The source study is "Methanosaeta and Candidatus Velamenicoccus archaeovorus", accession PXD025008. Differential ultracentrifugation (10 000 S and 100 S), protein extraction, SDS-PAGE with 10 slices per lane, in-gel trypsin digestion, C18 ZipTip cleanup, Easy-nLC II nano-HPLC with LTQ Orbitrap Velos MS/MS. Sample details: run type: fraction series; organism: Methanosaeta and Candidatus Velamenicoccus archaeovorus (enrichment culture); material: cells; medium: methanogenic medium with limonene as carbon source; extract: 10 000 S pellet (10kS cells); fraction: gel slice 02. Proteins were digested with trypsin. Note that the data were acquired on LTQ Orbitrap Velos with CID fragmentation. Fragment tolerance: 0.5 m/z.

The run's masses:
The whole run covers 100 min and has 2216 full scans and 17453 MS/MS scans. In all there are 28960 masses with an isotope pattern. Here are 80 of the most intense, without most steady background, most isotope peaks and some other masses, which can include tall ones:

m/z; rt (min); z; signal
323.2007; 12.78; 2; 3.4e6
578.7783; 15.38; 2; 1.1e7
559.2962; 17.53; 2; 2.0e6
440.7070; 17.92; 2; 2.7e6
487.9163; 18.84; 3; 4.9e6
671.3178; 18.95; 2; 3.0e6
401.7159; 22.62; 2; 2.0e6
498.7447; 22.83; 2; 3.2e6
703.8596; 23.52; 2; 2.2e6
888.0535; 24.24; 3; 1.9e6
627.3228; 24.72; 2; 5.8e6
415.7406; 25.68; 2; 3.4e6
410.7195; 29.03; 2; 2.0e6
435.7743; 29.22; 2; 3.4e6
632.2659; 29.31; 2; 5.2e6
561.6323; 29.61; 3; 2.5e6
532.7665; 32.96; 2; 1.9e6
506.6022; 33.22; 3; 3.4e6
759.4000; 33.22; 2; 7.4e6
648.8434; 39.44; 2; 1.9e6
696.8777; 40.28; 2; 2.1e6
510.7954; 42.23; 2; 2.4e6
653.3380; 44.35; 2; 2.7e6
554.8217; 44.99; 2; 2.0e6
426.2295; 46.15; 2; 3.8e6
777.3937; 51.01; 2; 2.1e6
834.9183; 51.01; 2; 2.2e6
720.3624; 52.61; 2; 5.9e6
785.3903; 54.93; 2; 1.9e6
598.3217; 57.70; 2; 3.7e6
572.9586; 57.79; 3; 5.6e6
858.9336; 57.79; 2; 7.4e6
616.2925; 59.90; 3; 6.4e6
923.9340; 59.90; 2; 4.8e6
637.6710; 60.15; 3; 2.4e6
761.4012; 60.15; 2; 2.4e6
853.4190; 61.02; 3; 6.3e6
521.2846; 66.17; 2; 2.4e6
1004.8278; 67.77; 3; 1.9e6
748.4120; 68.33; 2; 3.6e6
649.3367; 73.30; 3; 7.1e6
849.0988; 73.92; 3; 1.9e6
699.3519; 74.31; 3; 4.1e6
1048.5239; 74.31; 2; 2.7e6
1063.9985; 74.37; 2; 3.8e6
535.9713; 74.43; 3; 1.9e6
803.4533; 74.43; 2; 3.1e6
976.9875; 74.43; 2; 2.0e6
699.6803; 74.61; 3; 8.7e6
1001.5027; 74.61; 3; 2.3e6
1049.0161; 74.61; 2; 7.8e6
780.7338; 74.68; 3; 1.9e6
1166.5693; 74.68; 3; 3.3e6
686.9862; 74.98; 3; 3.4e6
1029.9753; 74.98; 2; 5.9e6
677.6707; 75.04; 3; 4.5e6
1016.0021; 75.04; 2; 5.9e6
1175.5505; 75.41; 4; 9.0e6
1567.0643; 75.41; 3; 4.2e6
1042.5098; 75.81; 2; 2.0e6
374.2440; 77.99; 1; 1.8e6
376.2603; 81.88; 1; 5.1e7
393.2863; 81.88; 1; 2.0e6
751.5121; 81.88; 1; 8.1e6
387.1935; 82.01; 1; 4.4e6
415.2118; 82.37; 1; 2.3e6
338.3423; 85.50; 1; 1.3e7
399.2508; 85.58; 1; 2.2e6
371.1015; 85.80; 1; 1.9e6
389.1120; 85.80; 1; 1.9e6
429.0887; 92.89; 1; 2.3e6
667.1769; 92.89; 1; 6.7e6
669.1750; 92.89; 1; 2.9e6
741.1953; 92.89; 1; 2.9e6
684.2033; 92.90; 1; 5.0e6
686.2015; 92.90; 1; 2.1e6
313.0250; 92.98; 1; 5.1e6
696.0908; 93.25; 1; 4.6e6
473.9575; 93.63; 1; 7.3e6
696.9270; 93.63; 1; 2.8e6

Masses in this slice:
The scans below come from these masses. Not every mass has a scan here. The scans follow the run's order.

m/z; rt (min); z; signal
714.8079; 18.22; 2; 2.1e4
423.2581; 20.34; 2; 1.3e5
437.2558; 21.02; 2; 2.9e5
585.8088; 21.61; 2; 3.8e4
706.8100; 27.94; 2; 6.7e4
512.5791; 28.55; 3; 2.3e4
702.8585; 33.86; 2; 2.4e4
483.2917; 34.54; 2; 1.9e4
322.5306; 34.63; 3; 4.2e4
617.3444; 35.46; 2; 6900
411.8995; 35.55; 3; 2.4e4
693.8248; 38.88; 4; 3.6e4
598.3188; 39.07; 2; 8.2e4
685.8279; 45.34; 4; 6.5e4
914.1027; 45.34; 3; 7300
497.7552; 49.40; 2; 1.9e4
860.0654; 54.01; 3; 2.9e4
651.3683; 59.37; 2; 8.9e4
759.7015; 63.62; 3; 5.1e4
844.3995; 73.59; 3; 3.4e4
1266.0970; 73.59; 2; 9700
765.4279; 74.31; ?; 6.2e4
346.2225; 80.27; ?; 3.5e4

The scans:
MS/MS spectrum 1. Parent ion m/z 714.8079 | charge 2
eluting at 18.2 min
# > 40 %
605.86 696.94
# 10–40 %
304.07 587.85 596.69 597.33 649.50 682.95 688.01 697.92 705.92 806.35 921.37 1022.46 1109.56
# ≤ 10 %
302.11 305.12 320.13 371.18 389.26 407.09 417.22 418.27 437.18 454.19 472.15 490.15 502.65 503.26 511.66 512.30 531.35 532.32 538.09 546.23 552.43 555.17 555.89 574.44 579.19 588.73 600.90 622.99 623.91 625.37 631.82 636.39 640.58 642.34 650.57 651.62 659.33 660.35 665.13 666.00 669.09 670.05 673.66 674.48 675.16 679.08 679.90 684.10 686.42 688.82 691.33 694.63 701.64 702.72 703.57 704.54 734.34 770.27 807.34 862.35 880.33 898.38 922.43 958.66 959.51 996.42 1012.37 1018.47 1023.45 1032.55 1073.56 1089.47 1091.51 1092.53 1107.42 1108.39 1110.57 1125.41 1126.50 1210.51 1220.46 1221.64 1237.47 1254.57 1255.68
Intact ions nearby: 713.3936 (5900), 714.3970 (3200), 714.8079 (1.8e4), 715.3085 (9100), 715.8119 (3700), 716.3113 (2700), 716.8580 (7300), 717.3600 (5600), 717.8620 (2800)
Identified fragments:
y2	304.07
y3	417.22
y4	531.35
y5	659.33
y6	806.35
y7	921.37
y8	1022.46
y9	1109.56
y10	1210.51
y10²⁺	605.86
y11²⁺	649.50
b8	898.38
b9	1012.37
b10	1125.41
b11	1254.57
b3-H2O	302.11
b4-H2O	389.26
b5-H2O	490.15
b10-NH3	1108.39
precursor-H2O²⁺	705.92
y3+i	418.27
y4+i	532.32
y5+i	660.35
y6+i	807.34
y7+i	922.43
y8+i	1023.45
y9+i	1110.57
b10+i	1126.50
b11+i	1255.68
Call: MSTSTDM[Oxidation]QNIER
Estimated probability: 99%
Could also be: none in contention

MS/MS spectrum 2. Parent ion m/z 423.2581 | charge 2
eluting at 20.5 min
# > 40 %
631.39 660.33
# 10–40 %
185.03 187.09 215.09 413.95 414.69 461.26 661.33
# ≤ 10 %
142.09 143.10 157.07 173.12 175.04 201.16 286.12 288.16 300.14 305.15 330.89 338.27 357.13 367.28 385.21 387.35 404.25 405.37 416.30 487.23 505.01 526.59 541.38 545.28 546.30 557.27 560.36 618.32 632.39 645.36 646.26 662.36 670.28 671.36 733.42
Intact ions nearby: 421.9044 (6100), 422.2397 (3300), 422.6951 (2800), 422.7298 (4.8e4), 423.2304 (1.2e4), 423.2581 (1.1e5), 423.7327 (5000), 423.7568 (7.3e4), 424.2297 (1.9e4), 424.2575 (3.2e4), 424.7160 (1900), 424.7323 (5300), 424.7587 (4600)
Identified fragments:
y3	305.15
y5	461.26
y6	560.36
y7	631.39
b2	215.09
b3	286.12
b4	385.21
y3-NH3	288.16
b4-H2O	367.28
a2	187.09
precursor-H2O²⁺	413.95
y7+i	632.39
Call: TIAVGVSAK
Estimated probability: 99%
Could also be: none in contention

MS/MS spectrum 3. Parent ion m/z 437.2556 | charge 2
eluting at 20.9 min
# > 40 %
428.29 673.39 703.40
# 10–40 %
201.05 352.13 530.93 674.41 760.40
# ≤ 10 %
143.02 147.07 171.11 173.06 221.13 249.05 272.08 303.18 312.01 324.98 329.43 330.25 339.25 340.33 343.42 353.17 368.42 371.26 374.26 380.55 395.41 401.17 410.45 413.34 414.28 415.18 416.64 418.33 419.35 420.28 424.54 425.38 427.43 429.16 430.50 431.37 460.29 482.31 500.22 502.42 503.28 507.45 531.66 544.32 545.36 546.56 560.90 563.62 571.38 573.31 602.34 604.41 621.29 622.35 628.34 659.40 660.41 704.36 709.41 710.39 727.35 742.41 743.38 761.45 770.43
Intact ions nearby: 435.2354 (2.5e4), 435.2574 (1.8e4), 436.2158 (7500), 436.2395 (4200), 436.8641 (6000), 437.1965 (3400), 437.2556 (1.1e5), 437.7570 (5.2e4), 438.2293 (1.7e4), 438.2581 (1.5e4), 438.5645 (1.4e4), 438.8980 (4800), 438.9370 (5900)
Identified fragments:
y1	147.07
y3	303.18
y5	544.32
y6	673.39
y7	760.40
b2	201.05
b3	330.25
b5	571.38
b7	727.35
y4-NH3	414.28
y7-H2O	742.41
a2	173.06
precursor-H2O²⁺	428.29
y5+i	545.36
y6+i	674.41
y7+i	761.45
Call: ISELQGVK
Estimated probability: 99%
Could also be: none in contention

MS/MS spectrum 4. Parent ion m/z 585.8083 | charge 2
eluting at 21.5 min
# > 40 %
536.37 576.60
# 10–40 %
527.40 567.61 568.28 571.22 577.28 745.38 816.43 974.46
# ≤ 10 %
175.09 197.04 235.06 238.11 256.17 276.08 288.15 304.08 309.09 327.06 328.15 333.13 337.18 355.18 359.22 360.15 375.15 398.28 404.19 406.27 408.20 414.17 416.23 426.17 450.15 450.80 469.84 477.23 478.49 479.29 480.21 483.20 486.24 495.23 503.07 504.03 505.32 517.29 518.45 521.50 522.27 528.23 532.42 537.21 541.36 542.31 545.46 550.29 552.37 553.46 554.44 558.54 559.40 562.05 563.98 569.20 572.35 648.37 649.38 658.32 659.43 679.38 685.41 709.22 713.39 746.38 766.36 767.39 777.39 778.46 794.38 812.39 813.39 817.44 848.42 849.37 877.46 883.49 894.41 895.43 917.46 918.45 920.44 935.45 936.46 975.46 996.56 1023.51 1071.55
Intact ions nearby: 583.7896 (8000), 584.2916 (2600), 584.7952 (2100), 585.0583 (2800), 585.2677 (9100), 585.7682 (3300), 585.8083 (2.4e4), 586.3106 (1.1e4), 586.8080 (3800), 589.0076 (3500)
Identified fragments:
y3	359.22
y5	571.22
y6	658.32
y7	745.38
y8	816.43
y9	917.46
y10	974.46
y11²⁺	536.37
b4	355.18
b5	426.17
b9	812.39
b11	996.56
y11-H2O²⁺	527.40
precursor-H2O²⁺	576.60
y3+i	360.15
y6+i	659.43
y7+i	746.38
b9+i	813.39
y8+i	817.44
y9+i	918.45
y10+i	975.46
Call: VPGTASSPDAIR
Estimated probability: 99%
Could also be: none in contention

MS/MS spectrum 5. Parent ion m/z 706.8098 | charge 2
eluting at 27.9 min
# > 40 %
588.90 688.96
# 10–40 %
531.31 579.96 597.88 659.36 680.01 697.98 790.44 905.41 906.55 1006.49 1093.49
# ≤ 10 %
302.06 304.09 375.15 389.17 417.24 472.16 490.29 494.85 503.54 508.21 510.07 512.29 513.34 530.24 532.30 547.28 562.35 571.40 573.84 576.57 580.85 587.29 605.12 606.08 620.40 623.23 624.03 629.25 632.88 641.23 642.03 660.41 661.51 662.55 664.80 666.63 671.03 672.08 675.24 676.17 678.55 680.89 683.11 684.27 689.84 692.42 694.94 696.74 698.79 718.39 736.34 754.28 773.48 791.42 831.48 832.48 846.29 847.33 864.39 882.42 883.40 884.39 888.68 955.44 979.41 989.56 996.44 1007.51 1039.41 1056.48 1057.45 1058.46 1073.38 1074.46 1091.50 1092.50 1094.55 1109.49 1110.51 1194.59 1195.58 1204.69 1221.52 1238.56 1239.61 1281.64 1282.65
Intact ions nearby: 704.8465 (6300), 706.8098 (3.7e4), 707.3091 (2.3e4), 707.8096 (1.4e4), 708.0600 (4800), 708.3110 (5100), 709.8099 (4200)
Against scan 1, this peptide measures about 16.00 Da lighter. The peaks in common include that scan's y2, y3, y4 and y5. Moved by the same mass: scan 1's b8 to 882.42, b10 to 1109.49, b11 to 1238.56, y6 to 790.44, y7 to 905.41.
Identified fragments:
y2	304.09
y3	417.24
y4	531.31
y5	659.36
y6	790.44
y7	905.41
y8	1006.49
y9	1093.49
y9²⁺	547.28
y10	1194.59
y10²⁺	597.88
y11	1281.64
b6	623.23
b7	754.28
b8	882.42
b10	1109.49
b11	1238.56
y4-H2O	513.34
y10-H2O²⁺	588.90
b3-H2O	302.06
b4-H2O	389.17
b5-H2O	490.29
b7-H2O	736.34
b8-H2O	864.39
b10-NH3	1092.50
precursor-H2O²⁺	697.98
y4+i	532.30
b6+i	624.03
y5+i	660.41
y6+i	791.42
b8+i	883.40
y7+i	906.55
y8+i	1007.51
y9+i	1094.55
b10+i	1110.51
y10+i	1195.58
b11+i	1239.61
y11+i	1282.65
Call: MSTSTDMQNIER
Estimated probability: 99%
Could also be: none in contention

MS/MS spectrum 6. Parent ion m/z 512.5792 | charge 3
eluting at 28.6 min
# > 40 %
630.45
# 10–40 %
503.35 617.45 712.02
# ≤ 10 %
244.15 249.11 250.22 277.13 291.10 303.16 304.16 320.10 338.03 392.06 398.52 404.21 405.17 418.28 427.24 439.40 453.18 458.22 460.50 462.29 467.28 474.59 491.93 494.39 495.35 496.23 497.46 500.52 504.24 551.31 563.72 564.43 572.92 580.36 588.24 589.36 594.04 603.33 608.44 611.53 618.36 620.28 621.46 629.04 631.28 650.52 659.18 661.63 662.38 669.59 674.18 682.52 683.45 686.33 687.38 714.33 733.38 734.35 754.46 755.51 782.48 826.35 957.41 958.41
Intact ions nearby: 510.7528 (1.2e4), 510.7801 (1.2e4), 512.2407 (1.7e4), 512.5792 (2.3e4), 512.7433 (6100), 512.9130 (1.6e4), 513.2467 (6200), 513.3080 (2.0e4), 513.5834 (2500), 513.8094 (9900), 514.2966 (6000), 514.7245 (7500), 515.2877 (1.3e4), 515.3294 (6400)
Identified fragments:
y2	303.16
y8²⁺	427.24
y10²⁺	572.92
y11²⁺	630.45
y12²⁺	712.02
b2	277.13
b9²⁺	503.35
b11²⁺	617.45
b9-H2O²⁺	494.39
a2	249.11
Call: LYDQYGHAGIDQR
Estimated probability: 99%
Could also be: none in contention

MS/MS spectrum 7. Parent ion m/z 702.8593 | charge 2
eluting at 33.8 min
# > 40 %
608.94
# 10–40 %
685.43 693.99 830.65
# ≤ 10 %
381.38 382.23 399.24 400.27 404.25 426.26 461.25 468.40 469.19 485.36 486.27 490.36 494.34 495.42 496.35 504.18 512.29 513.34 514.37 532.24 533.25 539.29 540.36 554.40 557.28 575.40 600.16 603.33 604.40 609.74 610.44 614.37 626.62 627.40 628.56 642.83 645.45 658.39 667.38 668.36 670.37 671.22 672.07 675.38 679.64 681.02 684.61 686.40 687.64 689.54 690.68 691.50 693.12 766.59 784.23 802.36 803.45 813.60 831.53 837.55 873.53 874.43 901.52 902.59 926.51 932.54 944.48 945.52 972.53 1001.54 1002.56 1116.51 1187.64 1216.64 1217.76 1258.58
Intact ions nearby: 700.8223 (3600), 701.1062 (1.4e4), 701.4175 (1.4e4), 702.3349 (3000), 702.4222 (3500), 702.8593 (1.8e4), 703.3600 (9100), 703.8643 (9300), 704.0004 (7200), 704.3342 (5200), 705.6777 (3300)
Identified fragments:
y5	461.25
y6	532.24
y7	603.33
y9	830.65
y10	901.52
y11	972.53
y13	1216.64
y13²⁺	608.94
b8	802.36
b9	873.53
b10	944.48
b6-H2O	557.28
b7-H2O or y8-NH3	685.43
precursor-H2O²⁺	693.99
y6+i	533.25
y7+i	604.40
b8+i	803.45
y9+i	831.53
b9+i	874.43
y10+i	902.59
b10+i	945.52
y13+i	1217.76
Call: STPFAAQVAAGDAAK
Estimated probability: 99%
Could also be: none in contention

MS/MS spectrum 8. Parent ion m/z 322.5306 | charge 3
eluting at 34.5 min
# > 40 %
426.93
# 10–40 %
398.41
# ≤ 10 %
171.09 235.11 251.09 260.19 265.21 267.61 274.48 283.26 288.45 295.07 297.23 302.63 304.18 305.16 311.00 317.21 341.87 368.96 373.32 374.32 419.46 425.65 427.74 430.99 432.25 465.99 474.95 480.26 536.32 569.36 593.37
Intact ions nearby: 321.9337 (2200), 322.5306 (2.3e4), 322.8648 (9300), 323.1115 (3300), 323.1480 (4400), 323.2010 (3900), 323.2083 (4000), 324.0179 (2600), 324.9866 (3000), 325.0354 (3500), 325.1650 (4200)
Identified fragments:
y6²⁺	341.87
y7²⁺	398.41
y8²⁺	426.93
b2	171.09
b5²⁺	267.61
Call: IGILHDIGK
Estimated probability: 99%
Could also be: none in contention

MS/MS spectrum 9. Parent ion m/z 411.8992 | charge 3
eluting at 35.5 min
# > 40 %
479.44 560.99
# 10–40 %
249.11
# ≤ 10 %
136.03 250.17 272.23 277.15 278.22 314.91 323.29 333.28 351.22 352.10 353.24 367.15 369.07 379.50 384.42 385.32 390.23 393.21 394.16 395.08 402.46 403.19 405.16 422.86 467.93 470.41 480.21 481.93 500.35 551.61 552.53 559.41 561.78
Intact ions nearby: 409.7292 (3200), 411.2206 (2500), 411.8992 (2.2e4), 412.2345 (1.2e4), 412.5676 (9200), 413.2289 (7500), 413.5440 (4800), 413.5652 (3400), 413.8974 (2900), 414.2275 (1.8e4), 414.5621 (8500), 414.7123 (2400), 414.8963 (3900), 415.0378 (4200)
Identified fragments:
y2	272.23
y4	500.35
y7²⁺	422.86
y8²⁺	479.44
y9²⁺	560.99
b2	277.15
y8-H2O²⁺	470.41
a2	249.11
Imm-Y	136.03
Call: IYLSEKDIPR
Estimated probability: 99%
Could also be: none in contention

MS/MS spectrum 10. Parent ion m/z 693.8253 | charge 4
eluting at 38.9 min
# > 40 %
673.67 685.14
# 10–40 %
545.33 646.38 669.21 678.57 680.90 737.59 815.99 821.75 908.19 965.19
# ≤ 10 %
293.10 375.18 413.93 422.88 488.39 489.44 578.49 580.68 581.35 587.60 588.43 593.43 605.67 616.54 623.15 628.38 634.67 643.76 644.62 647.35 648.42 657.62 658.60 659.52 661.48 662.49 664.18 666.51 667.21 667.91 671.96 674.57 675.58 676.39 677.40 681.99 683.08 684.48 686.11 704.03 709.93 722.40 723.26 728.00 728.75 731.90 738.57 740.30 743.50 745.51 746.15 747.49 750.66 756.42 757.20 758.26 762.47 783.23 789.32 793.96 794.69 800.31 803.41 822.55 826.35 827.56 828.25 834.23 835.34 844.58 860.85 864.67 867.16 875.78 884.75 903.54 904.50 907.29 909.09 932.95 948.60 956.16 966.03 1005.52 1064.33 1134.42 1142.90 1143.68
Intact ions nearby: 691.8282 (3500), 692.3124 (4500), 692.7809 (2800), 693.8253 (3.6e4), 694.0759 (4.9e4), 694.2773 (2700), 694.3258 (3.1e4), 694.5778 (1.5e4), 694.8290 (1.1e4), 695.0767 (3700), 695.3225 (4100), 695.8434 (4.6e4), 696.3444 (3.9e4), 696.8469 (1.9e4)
Identified fragments:
y3	375.18
y4	488.39
y5	545.33
y6	646.38
y7	747.49
y8	844.58
b8	1005.52
b14²⁺	908.19
b15²⁺	965.19
b16³⁺	676.39
y12-H2O²⁺ or y12-NH3²⁺	673.67
y21-H2O³⁺ or y21-NH3³⁺	821.75
y4+i	489.44
y6+i	647.35
Call: YEDIKENITM[Oxidation]REEM[Oxidation]NPTTGIAER
Estimated probability: 99%
Could also be: none in contention

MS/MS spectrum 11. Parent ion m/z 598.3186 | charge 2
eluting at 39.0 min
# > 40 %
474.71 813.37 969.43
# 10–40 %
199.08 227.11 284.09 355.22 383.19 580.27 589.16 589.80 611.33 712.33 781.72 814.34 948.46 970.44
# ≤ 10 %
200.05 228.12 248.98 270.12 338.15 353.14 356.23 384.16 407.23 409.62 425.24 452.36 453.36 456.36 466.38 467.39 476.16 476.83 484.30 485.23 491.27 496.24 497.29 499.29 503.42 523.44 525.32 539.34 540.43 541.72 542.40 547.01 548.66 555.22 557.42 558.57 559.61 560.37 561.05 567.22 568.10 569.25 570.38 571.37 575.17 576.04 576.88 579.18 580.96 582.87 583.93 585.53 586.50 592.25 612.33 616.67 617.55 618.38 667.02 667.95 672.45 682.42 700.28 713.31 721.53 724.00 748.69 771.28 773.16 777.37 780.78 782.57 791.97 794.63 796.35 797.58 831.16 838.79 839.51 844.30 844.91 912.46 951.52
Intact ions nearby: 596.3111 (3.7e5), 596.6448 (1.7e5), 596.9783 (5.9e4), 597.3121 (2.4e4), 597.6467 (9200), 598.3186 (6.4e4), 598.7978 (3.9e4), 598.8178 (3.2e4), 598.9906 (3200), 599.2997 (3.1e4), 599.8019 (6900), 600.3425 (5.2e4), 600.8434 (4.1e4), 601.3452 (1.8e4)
Identified fragments:
y2	338.15
y3	425.24
y4	496.24
y5	611.33
y6	712.33
y7	813.37
y8	912.46
y9	969.43
b2	227.11
b3	284.09
b4	383.19
b5	484.30
b6	585.53
b7	700.28
b8	771.28
y9-H2O	951.52
b5-H2O	466.38
a2	199.08
a4	355.22
precursor-H2O²⁺	589.16
b4+i	384.16
y4+i	497.29
b6+i	586.50
y5+i	612.33
y6+i	713.31
y7+i	814.34
y9+i	970.44
Call: LLGVTTDASYR
Estimated probability: 99%
Could also be: none in contention

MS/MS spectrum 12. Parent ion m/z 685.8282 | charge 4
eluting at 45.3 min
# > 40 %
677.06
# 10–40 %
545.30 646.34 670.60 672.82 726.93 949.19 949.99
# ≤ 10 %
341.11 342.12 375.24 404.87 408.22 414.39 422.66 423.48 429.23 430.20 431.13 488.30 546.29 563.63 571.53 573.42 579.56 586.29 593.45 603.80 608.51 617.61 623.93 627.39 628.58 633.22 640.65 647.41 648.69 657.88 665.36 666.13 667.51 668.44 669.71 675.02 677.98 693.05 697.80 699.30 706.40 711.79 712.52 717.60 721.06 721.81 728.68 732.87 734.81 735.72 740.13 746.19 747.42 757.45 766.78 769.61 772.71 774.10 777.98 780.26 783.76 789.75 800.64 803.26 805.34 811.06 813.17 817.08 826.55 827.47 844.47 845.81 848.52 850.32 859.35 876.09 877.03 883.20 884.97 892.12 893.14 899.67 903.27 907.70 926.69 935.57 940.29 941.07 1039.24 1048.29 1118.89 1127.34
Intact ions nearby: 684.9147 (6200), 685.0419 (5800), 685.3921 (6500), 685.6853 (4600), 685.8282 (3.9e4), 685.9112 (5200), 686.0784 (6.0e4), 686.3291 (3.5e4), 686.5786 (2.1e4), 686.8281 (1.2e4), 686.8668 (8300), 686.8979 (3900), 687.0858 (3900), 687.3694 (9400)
Compared with scan 10, this peptide measures about 31.99 Da lighter. Shared peaks include that scan's y3, y4, y5, y6 and y8. Shifted by that mass, divided by the ion's charge: scan 10's b14²⁺ to 892.12, b15²⁺ to 949.19.
Identified fragments:
y3	375.24
y4	488.30
y5	545.30
y6	646.34
y8	844.47
b14²⁺	892.12
b15²⁺	949.19
b15³⁺	633.22
b18-H2O³⁺	726.93
y5+i	546.29
y6+i	647.41
Call: YEDIKENITMREEMNPTTGIAER
Estimated probability: 99%
Could also be: none in contention

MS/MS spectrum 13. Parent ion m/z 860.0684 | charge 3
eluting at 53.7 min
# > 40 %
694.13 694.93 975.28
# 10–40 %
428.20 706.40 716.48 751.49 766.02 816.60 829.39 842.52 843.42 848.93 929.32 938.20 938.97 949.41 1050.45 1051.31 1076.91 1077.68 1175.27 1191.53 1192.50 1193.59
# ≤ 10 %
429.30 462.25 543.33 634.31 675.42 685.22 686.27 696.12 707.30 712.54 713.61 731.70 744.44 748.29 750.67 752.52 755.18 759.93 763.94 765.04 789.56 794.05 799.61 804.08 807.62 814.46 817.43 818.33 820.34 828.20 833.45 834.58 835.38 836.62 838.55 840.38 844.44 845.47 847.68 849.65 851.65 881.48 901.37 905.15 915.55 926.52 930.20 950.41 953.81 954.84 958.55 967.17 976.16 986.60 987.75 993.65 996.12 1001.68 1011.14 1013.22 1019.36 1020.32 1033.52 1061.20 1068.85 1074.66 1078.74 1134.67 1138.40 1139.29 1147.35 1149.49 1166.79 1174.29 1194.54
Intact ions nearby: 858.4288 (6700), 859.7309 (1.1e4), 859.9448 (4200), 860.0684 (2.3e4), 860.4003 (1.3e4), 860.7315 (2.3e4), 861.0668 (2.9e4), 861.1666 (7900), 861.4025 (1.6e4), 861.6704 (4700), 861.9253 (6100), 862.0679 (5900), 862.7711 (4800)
Identified fragments: -
Call: none found

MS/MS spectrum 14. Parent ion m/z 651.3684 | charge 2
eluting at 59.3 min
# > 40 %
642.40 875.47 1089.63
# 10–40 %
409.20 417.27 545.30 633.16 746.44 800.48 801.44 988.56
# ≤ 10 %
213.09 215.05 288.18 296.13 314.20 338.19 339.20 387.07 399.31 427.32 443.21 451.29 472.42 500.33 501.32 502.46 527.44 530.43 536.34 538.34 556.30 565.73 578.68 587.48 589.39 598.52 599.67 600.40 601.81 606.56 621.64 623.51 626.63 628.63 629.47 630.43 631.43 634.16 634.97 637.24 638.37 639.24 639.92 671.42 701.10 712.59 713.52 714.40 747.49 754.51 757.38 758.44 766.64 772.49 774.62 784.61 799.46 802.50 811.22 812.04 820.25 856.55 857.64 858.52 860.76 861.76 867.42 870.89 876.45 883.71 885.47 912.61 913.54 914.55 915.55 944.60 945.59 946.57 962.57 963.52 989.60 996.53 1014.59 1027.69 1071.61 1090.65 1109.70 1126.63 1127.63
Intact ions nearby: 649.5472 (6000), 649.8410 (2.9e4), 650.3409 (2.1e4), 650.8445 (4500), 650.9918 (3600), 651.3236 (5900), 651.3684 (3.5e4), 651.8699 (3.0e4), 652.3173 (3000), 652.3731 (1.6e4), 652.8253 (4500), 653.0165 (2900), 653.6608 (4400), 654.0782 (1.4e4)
Identified fragments:
y2	288.18
y3	417.27
y4	530.43
y5	631.43
y6	746.44
y7	875.47
y8	988.56
y9	1089.63
y9²⁺	545.30
b2	213.09
b3	314.20
b4	427.32
b5	556.30
b6	671.42
b7	772.49
b8	885.47
b9	1014.59
b10	1127.63
y9-H2O	1071.61
y9-H2O²⁺	536.34
b3-H2O	296.13
b4-H2O	409.20
b5-H2O	538.34
b7-H2O	754.51
b8-H2O	867.42
b9-H2O	996.53
b10-H2O	1109.70
precursor-H2O²⁺	642.40
y6+i	747.49
y7+i	876.45
y8+i	989.60
y9+i	1090.65
Call: VITIEDTLELR
Estimated probability: 99%
Could also be: none in contention

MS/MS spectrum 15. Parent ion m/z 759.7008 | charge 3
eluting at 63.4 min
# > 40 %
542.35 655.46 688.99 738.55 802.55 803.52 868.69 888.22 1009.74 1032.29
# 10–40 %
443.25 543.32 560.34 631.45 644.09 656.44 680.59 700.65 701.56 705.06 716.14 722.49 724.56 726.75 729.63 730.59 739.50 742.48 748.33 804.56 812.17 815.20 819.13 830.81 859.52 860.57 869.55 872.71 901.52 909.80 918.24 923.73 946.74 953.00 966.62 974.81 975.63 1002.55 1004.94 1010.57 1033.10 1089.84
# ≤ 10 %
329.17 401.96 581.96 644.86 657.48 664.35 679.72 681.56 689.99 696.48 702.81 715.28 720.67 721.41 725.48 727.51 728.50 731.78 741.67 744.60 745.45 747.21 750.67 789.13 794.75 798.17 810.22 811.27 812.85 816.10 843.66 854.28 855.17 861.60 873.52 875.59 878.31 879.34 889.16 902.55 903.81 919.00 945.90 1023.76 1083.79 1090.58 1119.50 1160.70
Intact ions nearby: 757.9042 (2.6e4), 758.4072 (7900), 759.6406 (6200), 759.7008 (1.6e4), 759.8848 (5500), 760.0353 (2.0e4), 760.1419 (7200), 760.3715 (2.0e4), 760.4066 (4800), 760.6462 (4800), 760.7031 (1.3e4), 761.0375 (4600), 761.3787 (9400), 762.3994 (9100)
Identified fragments:
y3	329.17
y4	443.25
y5	542.35
y6	655.46
y7	802.55
y8	901.52
y11²⁺	644.09
y12²⁺	700.65
y14²⁺	815.20
y15²⁺	872.71
y16²⁺	945.90
y18²⁺	1032.29
y19²⁺	1089.84
b8	878.31
b12²⁺	688.99
b13²⁺	738.55
b14²⁺	812.17
b15²⁺	868.69
b16²⁺	918.24
y17²⁺ or b17²⁺	974.81
y5+i	543.32
y6+i	656.44
y7+i	803.52
b8+i	879.34
y8+i	902.55
Call: VDN[Deamidated]GFDNDIRNDVFIVNPGR
Estimated probability: 65%
Could also be: VDNGFDN[Deamidated]DIRNDVFIVNPGR (confidence 15%); VDNGFDNDIRN[Deamidated]DVFIVNPGR (confidence 10%)

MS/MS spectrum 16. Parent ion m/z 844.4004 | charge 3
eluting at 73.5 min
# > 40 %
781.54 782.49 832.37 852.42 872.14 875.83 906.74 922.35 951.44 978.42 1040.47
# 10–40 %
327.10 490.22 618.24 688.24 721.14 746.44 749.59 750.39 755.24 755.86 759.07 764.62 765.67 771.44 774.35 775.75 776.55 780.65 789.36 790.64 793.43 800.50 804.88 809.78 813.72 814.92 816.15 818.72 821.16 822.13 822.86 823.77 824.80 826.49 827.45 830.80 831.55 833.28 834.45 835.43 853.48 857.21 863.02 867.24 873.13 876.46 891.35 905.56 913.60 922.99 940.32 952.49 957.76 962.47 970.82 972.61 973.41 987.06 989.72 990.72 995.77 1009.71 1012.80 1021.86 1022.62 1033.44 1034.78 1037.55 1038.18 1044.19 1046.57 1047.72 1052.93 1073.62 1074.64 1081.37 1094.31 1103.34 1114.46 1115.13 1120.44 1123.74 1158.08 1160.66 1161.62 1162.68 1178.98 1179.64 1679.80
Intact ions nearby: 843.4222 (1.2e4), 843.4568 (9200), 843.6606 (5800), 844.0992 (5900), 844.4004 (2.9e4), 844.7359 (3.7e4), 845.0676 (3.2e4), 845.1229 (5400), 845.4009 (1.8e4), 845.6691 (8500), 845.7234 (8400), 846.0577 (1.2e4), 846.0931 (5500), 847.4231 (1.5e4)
Identified fragments:
y3	490.22
y4	618.24
y5	781.54
y6	852.42
y7	951.44
y8	1022.62
y15²⁺	872.14
y16²⁺	922.35
y18²⁺	1046.57
y19²⁺	1103.34
b2	327.10
b5	688.24
b6	789.36
b8	1033.44
b9	1120.44
b13²⁺	755.24
b15	1679.80
b16²⁺	875.83
b17²⁺	957.76
b19²⁺	1114.46
b20²⁺	1178.98
b13-H2O²⁺	746.44
y6+i	853.48
y7+i	952.49
Call: YYLTFTPFSSSNTAVAYQWER
Estimated probability: 99%
Could also be: none in contention

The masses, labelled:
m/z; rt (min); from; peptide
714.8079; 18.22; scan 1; MSTSTDM[Oxidation]QNIER
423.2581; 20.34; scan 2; TIAVGVSAK
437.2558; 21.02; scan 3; ISELQGVK
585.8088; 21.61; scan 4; VPGTASSPDAIR
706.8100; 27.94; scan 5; MSTSTDMQNIER
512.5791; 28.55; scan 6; LYDQYGHAGIDQR
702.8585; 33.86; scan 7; STPFAAQVAAGDAAK
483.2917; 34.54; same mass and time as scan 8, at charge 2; IGILHDIGK
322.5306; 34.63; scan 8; IGILHDIGK
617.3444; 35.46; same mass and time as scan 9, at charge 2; IYLSEKDIPR
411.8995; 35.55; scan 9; IYLSEKDIPR
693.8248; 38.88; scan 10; YEDIKENITM[Oxidation]REEM[Oxidation]NPTTGIAER
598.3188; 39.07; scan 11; LLGVTTDASYR
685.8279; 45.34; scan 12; YEDIKENITMREEMNPTTGIAER
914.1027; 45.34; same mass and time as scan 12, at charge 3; YEDIKENITMREEMNPTTGIAER
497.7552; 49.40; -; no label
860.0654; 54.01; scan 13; no label
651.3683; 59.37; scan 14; VITIEDTLELR
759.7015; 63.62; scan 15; VDN[Deamidated]GFDNDIRNDVFIVNPGR (site uncertain)
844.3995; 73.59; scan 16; YYLTFTPFSSSNTAVAYQWER
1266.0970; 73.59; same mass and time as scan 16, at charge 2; YYLTFTPFSSSNTAVAYQWER
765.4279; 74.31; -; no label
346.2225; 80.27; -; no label